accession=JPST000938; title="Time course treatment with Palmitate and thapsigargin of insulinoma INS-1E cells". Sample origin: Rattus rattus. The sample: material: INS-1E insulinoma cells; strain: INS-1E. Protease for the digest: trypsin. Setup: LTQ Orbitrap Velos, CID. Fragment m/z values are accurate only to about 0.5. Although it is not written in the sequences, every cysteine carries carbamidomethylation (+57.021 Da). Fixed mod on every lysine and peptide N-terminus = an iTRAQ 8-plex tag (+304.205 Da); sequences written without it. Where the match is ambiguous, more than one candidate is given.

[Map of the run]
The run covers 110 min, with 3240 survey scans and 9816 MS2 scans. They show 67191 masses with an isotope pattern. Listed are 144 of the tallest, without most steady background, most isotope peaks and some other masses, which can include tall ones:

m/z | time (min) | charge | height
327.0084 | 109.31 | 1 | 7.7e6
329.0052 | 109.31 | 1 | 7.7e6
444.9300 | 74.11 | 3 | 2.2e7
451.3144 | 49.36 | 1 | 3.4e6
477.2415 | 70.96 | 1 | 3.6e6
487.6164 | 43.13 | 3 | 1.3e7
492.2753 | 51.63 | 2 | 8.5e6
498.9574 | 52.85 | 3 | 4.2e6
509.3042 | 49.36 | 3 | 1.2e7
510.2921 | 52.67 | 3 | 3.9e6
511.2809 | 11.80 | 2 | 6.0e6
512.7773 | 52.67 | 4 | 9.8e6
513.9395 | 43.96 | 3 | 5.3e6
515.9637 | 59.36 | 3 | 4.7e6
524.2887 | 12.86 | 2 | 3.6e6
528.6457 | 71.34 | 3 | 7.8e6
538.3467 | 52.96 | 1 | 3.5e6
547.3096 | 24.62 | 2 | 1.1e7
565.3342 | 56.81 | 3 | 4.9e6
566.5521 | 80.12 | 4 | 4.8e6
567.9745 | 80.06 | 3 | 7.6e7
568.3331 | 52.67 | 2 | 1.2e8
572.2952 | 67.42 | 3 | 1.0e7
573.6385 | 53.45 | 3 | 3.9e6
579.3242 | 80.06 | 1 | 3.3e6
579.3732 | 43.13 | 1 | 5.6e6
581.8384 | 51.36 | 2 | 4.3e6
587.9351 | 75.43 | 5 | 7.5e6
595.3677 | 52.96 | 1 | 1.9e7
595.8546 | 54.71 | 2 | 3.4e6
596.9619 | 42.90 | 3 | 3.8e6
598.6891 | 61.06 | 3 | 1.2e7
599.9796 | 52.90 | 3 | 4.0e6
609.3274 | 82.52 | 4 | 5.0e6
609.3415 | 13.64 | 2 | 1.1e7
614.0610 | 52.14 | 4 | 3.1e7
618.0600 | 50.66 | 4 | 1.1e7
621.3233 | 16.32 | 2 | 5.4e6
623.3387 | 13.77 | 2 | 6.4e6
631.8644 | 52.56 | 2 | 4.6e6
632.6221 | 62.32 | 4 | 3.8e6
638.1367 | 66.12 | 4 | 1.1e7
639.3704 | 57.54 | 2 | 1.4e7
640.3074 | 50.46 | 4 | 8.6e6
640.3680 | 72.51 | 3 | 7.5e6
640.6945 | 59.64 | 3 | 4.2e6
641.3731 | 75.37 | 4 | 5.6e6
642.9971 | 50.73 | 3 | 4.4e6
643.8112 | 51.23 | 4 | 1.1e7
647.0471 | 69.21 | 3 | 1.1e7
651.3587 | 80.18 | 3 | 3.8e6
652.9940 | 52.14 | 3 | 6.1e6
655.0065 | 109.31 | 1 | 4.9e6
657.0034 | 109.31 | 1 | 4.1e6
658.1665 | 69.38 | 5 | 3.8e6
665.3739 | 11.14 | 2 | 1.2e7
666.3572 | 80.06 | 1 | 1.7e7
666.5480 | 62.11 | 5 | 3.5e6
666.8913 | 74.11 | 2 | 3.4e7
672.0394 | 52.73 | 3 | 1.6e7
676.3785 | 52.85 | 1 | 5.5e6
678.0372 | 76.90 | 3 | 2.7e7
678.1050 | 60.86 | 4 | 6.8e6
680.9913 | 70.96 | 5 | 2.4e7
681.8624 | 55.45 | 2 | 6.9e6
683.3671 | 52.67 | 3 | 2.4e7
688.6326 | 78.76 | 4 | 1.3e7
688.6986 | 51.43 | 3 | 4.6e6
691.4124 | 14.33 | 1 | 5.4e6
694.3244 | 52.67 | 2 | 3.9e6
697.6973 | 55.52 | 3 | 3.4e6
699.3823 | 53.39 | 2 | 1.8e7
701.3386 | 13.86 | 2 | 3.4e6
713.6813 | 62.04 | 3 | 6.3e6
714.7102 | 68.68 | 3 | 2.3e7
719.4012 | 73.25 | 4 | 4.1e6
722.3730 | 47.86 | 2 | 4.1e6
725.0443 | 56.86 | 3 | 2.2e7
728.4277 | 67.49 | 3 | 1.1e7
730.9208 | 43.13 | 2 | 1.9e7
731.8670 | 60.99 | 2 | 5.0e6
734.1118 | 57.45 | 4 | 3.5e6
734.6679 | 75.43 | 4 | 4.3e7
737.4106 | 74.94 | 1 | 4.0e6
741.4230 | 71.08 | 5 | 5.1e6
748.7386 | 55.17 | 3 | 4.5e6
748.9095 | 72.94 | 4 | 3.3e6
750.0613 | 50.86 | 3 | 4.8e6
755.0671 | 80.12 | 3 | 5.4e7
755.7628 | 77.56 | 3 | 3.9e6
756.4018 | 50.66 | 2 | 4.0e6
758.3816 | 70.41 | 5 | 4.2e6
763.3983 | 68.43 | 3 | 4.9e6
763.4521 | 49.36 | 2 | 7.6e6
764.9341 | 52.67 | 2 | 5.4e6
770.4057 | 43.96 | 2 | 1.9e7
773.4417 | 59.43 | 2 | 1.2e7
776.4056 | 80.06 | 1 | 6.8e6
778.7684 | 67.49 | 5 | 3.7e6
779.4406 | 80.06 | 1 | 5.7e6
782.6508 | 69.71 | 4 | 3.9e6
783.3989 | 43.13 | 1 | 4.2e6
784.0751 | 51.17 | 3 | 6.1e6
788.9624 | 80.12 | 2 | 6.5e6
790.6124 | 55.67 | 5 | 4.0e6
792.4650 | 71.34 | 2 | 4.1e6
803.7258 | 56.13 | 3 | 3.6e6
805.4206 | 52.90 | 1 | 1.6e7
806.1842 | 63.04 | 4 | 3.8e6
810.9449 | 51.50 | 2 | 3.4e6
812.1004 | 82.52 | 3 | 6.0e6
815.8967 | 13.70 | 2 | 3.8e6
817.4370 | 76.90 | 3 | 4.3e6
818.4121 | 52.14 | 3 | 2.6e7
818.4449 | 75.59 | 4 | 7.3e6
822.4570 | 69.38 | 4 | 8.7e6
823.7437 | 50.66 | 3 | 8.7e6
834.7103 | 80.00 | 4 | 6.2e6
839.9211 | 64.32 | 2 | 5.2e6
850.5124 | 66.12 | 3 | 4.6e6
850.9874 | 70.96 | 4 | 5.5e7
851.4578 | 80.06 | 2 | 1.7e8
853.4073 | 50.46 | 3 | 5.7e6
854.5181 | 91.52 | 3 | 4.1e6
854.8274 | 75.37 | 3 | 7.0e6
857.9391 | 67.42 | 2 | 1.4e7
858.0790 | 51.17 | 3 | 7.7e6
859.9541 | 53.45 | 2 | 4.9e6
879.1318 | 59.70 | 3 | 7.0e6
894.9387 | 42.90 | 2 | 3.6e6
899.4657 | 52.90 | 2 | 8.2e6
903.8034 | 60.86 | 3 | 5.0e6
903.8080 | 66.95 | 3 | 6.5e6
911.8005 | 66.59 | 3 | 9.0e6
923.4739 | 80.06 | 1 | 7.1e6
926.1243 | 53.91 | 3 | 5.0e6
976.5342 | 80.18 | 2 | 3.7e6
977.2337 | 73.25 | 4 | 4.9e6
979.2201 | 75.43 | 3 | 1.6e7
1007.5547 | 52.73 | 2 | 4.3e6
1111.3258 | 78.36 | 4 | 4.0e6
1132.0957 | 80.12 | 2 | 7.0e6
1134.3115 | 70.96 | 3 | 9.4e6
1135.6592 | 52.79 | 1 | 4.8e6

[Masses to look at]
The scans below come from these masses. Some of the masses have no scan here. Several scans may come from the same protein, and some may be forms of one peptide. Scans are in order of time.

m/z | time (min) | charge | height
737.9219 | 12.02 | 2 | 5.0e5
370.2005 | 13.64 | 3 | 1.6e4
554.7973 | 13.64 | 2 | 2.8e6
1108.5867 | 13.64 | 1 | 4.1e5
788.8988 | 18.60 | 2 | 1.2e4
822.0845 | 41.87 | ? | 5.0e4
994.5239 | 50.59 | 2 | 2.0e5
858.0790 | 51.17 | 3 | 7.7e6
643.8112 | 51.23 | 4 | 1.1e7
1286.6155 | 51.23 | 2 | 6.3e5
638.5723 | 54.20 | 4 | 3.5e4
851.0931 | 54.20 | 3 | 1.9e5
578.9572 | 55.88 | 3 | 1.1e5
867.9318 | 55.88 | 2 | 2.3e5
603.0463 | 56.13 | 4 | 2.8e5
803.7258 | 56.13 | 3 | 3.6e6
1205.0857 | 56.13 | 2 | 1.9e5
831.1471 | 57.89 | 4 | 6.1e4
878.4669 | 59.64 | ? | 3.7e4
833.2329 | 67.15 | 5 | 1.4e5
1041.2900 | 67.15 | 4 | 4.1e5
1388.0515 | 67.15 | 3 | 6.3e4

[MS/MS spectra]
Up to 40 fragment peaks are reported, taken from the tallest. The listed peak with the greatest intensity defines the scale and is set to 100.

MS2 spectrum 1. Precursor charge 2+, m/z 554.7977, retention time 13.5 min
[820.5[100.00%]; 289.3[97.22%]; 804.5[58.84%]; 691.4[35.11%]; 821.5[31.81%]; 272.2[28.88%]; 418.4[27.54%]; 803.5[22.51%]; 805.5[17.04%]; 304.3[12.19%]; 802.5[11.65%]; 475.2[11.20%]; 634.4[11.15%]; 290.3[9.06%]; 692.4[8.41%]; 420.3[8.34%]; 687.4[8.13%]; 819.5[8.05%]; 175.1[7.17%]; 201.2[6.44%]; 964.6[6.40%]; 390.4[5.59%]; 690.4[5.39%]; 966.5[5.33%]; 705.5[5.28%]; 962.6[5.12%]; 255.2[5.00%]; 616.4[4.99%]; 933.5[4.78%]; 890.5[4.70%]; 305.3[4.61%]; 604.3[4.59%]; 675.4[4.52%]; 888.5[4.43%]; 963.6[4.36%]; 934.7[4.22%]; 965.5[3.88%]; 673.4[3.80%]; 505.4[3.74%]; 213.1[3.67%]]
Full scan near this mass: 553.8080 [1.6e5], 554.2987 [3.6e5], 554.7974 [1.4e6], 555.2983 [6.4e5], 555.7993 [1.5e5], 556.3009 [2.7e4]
Suggested sequence: LSEADNR, high
Source protein: Translocon-associated protein subunit gamma (Ssr3, Q08013, Rattus norvegicus)
Fragment assignments:
y1 175.1
y2-NH3 272.2
y2 289.3
a1 390.4
b1 418.4
y4 475.2
b2 505.4
y5 604.3
b3-H2O 616.4
b3 634.4
y6-H2O 673.4
b4-H2O 687.4
y6 691.4
y6 isotope 692.4
b4 705.5
b5-H2O 802.5
b5-NH3 803.5
b5 820.5
b5 isotope 821.5

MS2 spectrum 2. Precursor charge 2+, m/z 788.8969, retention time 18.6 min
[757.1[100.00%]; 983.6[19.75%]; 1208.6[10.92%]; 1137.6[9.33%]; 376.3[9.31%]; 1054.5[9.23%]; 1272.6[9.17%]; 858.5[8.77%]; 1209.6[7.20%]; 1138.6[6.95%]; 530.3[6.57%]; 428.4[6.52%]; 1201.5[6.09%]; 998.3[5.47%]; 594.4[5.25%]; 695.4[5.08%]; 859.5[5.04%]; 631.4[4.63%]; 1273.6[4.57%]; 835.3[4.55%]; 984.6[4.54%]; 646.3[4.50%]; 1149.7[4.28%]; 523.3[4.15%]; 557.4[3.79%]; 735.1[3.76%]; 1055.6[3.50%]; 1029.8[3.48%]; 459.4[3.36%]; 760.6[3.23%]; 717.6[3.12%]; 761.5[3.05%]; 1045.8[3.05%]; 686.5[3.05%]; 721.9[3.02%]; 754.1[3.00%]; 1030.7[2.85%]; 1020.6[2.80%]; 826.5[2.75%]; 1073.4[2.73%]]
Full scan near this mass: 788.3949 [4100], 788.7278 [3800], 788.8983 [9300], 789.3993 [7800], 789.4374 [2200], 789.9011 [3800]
Suggested sequence: AM[Oxidation]APAEEEVGPR, very high
Source protein: Calmodulin regulated spectrin-associated protein family, member 3 (Camsap3, A0A8I6AHT4, Rattus norvegicus)
Fragment assignments:
b1 376.3
y4 428.4
b2 523.3
y5 557.4
b3 594.4
y9 983.6
y9 isotope 984.6
b7 1020.6
y10 1054.5
y10 isotope 1055.6
b8 1149.7
y11 1201.5

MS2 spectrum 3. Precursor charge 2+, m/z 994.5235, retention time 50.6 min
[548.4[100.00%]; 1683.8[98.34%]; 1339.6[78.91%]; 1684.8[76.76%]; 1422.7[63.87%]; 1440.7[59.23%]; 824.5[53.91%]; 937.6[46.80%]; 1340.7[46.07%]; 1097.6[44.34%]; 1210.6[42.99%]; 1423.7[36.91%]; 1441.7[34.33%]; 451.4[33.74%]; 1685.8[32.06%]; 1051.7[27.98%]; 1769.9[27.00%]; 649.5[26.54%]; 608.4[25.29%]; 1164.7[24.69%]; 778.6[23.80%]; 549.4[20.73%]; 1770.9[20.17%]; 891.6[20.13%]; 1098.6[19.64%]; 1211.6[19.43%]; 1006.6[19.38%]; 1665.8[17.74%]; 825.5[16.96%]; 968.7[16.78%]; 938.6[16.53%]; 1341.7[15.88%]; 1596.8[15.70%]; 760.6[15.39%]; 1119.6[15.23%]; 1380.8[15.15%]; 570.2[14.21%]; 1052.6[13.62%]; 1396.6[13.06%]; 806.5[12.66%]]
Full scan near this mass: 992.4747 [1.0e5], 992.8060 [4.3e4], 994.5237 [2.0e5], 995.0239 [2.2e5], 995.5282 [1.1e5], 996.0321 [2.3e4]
Suggested sequence: SSESELCIETPK, very high
Source protein: E3 ubiquitin-protein ligase HUWE1 (Huwe1, P51593, Rattus norvegicus)
Fragment assignments:
y1 or a2 451.4
y2 548.4
y2 isotope 549.4
b3 608.4
y3 649.5
y4-H2O 760.6
y4 778.6
b5-H2O 806.5
b5 824.5
b5 isotope 825.5
y5 891.6
b6 937.6
b6 isotope 938.6
y6 1051.7
y6 isotope 1052.6
b7 1097.6
b7 isotope 1098.6
y7 1164.7
b8 1210.6
b8 isotope 1211.6
b9 1339.6
b9 isotope 1340.7
y9 1380.8
b10-H2O 1422.7
b10-H2O isotope 1423.7
b10 1440.7
b10 isotope 1441.7
y11 1596.8

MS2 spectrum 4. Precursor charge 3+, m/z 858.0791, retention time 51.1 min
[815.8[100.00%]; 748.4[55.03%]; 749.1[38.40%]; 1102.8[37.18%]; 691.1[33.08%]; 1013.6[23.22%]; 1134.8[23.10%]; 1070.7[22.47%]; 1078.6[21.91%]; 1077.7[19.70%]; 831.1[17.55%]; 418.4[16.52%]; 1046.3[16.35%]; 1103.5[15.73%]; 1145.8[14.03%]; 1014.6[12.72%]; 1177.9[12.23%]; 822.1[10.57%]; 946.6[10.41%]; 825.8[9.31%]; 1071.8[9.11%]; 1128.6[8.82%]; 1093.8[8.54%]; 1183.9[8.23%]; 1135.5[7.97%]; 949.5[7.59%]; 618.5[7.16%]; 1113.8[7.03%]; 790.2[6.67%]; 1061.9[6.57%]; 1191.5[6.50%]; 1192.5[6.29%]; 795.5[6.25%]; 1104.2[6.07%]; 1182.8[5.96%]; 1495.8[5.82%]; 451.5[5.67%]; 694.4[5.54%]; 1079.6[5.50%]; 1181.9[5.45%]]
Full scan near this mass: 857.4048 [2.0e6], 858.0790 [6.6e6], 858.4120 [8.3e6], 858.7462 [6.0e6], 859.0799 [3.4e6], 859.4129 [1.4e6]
Suggested sequence: LAEQAERYDDM[Oxidation]ATCM[Oxidation]K, very high
Source protein: 14-3-3 protein theta (Ywhaq, P68255, Rattus norvegicus)
Fragment assignments:
b1 418.4
y1 451.5
b3 618.5
b9 2+ 691.1
b10 2+ 748.4
b11 2+ 822.1
b6 946.6
b15 2+ 1061.9
y6 1077.7
b7 1102.8
b10 1495.8

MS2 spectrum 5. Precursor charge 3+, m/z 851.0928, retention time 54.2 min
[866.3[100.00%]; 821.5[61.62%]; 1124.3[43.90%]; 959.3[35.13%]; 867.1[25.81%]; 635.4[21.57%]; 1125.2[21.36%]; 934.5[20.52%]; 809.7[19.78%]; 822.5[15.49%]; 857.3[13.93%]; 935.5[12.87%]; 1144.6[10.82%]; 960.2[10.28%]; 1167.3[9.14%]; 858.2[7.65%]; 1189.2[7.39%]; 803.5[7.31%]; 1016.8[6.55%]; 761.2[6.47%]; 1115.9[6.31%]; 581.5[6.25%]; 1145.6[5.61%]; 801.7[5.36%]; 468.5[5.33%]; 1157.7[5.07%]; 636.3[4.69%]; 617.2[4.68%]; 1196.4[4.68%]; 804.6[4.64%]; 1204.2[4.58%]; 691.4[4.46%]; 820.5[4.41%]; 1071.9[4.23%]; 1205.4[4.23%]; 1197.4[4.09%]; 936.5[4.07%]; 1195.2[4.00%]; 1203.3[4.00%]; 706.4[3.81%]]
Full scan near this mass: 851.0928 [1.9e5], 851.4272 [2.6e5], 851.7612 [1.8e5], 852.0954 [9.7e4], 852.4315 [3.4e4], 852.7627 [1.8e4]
Suggested sequence: SQDADLPGSSGAPENLTFRER, very high
Source protein: Afadin (Afdn, O35889, Rattus norvegicus)
Fragment assignments:
y7 2+ 468.5
y9 2+ 581.5
b3 635.4
y5-NH3 691.4
b4 706.4
y15 2+ 809.7
y6 or b5 821.5
y16 2+ or b15 2+ 866.3
b6 934.5
y7 935.5
y7 isotope 936.5
y18 2+ 959.3
y19 2+ 1016.8
b19 2+ 1124.3
y9-NH3 1144.6
y9-NH3 isotope 1145.6
b20 2+ 1189.2

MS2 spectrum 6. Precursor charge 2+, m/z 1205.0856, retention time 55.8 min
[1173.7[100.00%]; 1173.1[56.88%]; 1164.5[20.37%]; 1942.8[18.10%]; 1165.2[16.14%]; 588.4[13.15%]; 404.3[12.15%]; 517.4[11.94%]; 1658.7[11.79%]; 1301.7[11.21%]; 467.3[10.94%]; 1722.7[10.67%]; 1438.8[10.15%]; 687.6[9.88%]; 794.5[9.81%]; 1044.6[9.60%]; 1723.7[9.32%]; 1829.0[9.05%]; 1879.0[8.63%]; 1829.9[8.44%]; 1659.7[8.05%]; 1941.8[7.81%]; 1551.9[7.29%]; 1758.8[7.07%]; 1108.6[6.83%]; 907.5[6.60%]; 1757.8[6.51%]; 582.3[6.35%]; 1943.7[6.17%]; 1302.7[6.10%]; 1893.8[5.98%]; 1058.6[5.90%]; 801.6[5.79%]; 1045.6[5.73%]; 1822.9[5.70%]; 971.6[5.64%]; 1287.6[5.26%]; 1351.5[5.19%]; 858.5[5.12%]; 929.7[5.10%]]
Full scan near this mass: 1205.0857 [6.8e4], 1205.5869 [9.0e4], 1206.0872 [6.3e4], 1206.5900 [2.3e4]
Suggested sequence: VLAVNQENEHLM[Oxidation]EDYER, very high
Source protein: Alpha-actinin-4 (Actn4, Q9QXQ0, Rattus norvegicus)
Fragment assignments:
b1 404.3
y3 467.3
b2 517.4
y4 582.3
b3 588.4
b4 687.6
b5 801.6
y6 858.5
b6 929.7
y7 971.6
b15-H2O 2+ 1044.6
b7 1058.6
y8 1108.6
b9 1301.7
b9 isotope 1302.7
y10 1351.5
b10 1438.8
b11 1551.9
y13 1722.7
y13 isotope 1723.7

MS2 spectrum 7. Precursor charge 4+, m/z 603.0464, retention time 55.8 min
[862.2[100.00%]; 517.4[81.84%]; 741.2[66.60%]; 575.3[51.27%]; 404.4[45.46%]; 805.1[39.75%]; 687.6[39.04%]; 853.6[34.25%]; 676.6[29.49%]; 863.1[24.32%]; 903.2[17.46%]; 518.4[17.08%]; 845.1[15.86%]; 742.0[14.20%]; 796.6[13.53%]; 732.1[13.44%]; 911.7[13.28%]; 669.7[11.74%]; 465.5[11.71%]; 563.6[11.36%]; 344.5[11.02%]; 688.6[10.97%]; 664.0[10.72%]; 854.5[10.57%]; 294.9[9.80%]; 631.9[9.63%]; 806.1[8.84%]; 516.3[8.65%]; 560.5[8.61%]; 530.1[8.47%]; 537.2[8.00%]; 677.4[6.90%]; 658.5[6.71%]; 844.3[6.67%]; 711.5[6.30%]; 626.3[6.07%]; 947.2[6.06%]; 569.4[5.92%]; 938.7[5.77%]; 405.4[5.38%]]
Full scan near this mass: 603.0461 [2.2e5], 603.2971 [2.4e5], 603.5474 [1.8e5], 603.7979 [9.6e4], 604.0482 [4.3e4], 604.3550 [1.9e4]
Same neutral mass as scan 6, in a different charge state and at about the same time. The peaks in common include that scan's b1, b2 and b4.
Suggested sequence: VLAVNQENEHLM[Oxidation]EDYER, very high
Source protein: Alpha-actinin-4 (Actn4, Q9QXQ0, Rattus norvegicus)
Fragment assignments:
b3 2+ 294.9
b4 2+ 344.5
b1 404.4
b1 isotope 405.4
b6 2+ 465.5
b2 517.4
b2 isotope 518.4
b7 2+ 530.1
y12 3+ 537.2
a3 560.5
y13 3+ 575.3
y15 3+ 631.9
y10 2+ 676.6
b4 687.6
b4 isotope 688.6
y11-H2O 2+ 732.1
y11 2+ 741.2
y12 2+ 805.1
y13 2+ 862.2
y14 2+ or b6-H2O 911.7
y15 2+ 947.2

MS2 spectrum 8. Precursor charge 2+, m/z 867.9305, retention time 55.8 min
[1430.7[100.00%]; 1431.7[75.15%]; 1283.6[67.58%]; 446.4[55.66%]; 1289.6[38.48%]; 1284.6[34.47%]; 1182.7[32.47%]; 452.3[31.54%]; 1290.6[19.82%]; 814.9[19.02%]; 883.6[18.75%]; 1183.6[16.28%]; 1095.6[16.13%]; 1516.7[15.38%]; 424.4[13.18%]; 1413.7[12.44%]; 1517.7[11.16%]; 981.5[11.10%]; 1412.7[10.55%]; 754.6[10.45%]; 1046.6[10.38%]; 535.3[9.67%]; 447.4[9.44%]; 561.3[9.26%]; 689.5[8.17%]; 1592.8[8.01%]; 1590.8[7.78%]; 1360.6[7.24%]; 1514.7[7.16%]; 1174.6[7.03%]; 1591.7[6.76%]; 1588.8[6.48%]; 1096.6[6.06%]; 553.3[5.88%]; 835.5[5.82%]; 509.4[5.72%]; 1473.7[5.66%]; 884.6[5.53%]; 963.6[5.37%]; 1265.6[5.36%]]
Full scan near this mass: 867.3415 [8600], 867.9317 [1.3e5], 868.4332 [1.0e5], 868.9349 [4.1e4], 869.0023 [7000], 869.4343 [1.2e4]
Suggested sequence: FTSNEYQDALSR, very high
Source protein: N-acetylgalactosamine-6-sulfatase (Galns, Q32KJ6, Rattus norvegicus)
Fragment assignments:
a1 424.4
y4 446.4
y4 isotope 447.4
b1 452.3
b2-H2O 535.3
b2 553.3
y5 561.3
y6 689.5
b4 754.6
y7-NH3 835.5
b5 883.6
b5 isotope 884.6
y8-H2O 963.6
y8 981.5
b6 1046.6
y9 1095.6
y9 isotope 1096.6
b7 1174.6
y10 1182.7
y10 isotope 1183.6
y11-H2O 1265.6
y11 1283.6
y11 isotope 1284.6
b8 1289.6
b8 isotope 1290.6
b9 1360.6
b10 1473.7

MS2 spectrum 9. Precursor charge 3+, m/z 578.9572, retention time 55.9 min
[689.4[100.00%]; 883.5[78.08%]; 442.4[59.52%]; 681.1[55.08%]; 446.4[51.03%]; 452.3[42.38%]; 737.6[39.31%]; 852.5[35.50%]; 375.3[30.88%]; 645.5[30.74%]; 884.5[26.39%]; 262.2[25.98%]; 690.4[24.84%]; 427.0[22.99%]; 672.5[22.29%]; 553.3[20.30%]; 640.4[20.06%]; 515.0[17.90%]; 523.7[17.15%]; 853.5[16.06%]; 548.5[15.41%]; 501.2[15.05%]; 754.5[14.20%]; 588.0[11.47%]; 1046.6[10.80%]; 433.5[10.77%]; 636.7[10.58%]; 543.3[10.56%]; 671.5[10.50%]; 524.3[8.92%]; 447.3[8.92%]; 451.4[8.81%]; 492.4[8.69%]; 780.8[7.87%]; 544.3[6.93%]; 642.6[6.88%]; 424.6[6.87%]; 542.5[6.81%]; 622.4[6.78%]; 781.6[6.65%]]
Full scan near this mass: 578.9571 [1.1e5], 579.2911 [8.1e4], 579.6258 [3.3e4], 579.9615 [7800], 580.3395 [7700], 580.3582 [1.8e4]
The same neutral mass as scan 8, in a different charge state and at about the same time. Recurring here: that scan's b1, b2, b4, b5, b6, y4 and y6.
Suggested sequence: FTSNEYQDALSR, very high
Source protein: N-acetylgalactosamine-6-sulfatase (Galns, Q32KJ6, Rattus norvegicus)
Fragment assignments:
y2 262.2
y3 375.3
y7 2+ 427.0
b5 2+ 442.4
y4 446.4
y4 isotope 447.3
b1 452.3
b6-H2O 2+ 515.0
b6 2+ 523.7
y5-H2O 543.3
y9 2+ 548.5
b2 553.3
b7 2+ 588.0
b3-H2O 622.4
b3 640.4
y11 2+ 642.6
b8 2+ 645.5
b9 2+ 681.1
y6 689.4
y6 isotope 690.4
b10 2+ 737.6
b4 754.5
b11 2+ 780.8
y7 852.5
y7 isotope 853.5
b5 883.5
b5 isotope 884.5
b6 1046.6

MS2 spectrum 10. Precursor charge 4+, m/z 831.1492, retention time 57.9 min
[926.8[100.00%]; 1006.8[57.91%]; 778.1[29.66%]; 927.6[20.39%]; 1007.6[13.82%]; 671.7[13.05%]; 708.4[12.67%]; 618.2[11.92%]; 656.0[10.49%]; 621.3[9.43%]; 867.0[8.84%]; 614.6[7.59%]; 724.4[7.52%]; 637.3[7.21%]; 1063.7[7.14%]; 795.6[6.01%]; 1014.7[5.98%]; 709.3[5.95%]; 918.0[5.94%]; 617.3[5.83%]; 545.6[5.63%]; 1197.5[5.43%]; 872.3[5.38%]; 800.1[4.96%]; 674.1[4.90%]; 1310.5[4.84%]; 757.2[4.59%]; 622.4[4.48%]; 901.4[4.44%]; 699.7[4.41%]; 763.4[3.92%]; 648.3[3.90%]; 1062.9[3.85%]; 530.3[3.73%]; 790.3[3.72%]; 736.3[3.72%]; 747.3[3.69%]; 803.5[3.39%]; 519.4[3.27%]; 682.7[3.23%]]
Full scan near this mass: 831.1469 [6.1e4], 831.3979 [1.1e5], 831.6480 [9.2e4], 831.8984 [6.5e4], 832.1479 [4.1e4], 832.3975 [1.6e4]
Suggested sequence: CGVSP[Oxidation]SCELCPNQDGIFKETDAGR, very low
Source protein: PHD finger protein 14 (Phf14, A0A8I6ASZ4, Rattus norvegicus), if the peptide is right
Fragment assignments:
y5 519.4
y8 2+ 614.6
y14 3+ 618.2
b3 621.3
b3 isotope 622.4
y6 648.3
b9 2+ 656.0
y15 3+ 671.7
b4 708.4
b4 isotope 709.3
y14 2+ 926.8
y15 2+ 1006.8
b8 1197.5
b9 1310.5

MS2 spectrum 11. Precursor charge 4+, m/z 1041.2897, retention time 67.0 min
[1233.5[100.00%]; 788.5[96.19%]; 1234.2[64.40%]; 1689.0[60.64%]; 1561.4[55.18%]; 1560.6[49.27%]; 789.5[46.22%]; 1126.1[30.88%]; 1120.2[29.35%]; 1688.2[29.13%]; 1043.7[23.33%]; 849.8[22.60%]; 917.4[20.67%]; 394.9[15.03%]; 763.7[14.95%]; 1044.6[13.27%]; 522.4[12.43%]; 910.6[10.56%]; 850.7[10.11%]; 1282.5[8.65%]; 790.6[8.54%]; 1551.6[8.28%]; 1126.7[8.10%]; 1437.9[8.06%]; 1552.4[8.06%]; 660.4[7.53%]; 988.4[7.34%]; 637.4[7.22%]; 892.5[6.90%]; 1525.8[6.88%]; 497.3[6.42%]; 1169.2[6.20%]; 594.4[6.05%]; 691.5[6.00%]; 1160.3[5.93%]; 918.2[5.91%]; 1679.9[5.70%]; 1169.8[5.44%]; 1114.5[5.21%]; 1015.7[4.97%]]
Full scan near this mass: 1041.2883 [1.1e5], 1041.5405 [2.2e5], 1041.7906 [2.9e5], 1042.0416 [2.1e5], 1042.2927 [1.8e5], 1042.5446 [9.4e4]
Suggested sequence: LLEPEEPGLSRPPLPQDYEPPSQSSAPSAPPPPPQR, high
Source protein: Afadin (Afdn, O35889, Rattus norvegicus)
Fragment assignments:
y7 2+ 394.9
y4 497.3
y10 2+ 522.4
y5 594.4
b3 660.4
y6 691.5
b11 2+ 763.7
y7 788.5
y7 isotope 789.5
y17 2+ 849.8
b14 2+ 917.4
b6 1015.7
y10 1043.7
y10 isotope 1044.6
y11 1114.5
b8 1169.8
b19 2+ 1233.5
b9 1282.5
b23 2+ 1437.9
b26-H2O 2+ 1551.6
b26 2+ 1560.6
y17-H2O 1679.9
b29 2+ 1688.2

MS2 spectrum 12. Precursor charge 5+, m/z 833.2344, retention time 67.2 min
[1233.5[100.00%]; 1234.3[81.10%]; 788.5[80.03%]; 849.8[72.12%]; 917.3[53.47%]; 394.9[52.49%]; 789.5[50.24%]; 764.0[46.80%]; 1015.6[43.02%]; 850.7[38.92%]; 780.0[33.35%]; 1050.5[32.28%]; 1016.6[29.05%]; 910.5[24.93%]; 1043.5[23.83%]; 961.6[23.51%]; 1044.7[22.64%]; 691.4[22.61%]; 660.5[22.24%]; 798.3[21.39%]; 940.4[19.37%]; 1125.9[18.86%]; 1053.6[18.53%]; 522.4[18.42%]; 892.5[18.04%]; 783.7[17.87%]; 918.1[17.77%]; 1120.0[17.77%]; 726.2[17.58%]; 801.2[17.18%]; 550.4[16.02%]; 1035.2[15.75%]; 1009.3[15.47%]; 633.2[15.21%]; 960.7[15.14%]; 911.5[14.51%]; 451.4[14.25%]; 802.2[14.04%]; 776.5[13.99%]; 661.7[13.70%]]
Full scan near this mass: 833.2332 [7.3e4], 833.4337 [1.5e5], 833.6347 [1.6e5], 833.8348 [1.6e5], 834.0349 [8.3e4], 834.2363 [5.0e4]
Same neutral mass as scan 11, in a different charge state and at about the same time. Shared peaks include scan 11's b14 2+, b19 2+, y6, y7, y7 2+, y10, y10 2+ and y17 2+.
Suggested sequence: LLEPEEPGLSRPPLPQDYEPPSQSSAPSAPPPPPQR, high
Source protein: Afadin (Afdn, O35889, Rattus norvegicus)
Fragment assignments:
y7 2+ 394.9
y10 2+ 522.4
b3 660.5
y6 691.4
y7 788.5
y7 isotope 789.5
y16 2+ 801.2
y17 2+ 849.8
b14 2+ 917.3
b6 1015.6
b6 isotope 1016.6
y10 1043.5
b19 2+ 1233.5

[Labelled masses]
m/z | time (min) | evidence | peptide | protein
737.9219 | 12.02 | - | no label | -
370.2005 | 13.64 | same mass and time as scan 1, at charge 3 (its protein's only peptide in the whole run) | LSEADNR | Ssr3 (rests on one peptide)
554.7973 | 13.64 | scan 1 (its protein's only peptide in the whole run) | LSEADNR | Ssr3 (rests on one peptide)
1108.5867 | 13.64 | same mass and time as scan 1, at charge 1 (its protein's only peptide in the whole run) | LSEADNR | Ssr3 (rests on one peptide)
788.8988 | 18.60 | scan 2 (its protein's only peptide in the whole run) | AM[Oxidation]APAEEEVGPR | Camsap3 (rests on one peptide)
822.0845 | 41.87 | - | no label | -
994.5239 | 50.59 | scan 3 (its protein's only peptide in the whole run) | SSESELCIETPK | Huwe1 (rests on one peptide)
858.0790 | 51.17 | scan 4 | LAEQAERYDDM[Oxidation]ATCM[Oxidation]K | Ywhaq
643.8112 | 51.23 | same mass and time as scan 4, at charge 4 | LAEQAERYDDM[Oxidation]ATCM[Oxidation]K | Ywhaq
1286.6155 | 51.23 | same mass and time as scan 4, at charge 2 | LAEQAERYDDM[Oxidation]ATCM[Oxidation]K | Ywhaq
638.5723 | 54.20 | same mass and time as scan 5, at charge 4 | SQDADLPGSSGAPENLTFRER | Afdn
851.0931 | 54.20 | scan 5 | SQDADLPGSSGAPENLTFRER | Afdn
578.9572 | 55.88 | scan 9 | FTSNEYQDALSR | Galns
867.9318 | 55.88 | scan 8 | FTSNEYQDALSR | Galns
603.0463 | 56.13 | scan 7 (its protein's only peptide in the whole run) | VLAVNQENEHLM[Oxidation]EDYER | Actn4 (rests on one peptide)
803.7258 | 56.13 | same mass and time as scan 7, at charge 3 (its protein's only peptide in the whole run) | VLAVNQENEHLM[Oxidation]EDYER | Actn4 (rests on one peptide)
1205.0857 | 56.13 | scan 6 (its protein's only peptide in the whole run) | VLAVNQENEHLM[Oxidation]EDYER | Actn4 (rests on one peptide)
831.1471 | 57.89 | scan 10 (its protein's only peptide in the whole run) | CGVSP[Oxidation]SCELCPNQDGIFKETDAGR (only a guess) | Phf14, if the peptide is right (rests on one peptide)
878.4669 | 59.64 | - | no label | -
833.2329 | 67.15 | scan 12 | LLEPEEPGLSRPPLPQDYEPPSQSSAPSAPPPPPQR | Afdn
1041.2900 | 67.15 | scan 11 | LLEPEEPGLSRPPLPQDYEPPSQSSAPSAPPPPPQR | Afdn
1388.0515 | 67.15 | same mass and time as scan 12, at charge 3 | LLEPEEPGLSRPPLPQDYEPPSQSSAPSAPPPPPQR | Afdn

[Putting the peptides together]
- Scans 5, 11 and 12: 2 peptides of Afadin (Afdn, O35889, Rattus norvegicus). These scans cover residues 1680-1715 and 1779-1799 of its 1829 residues.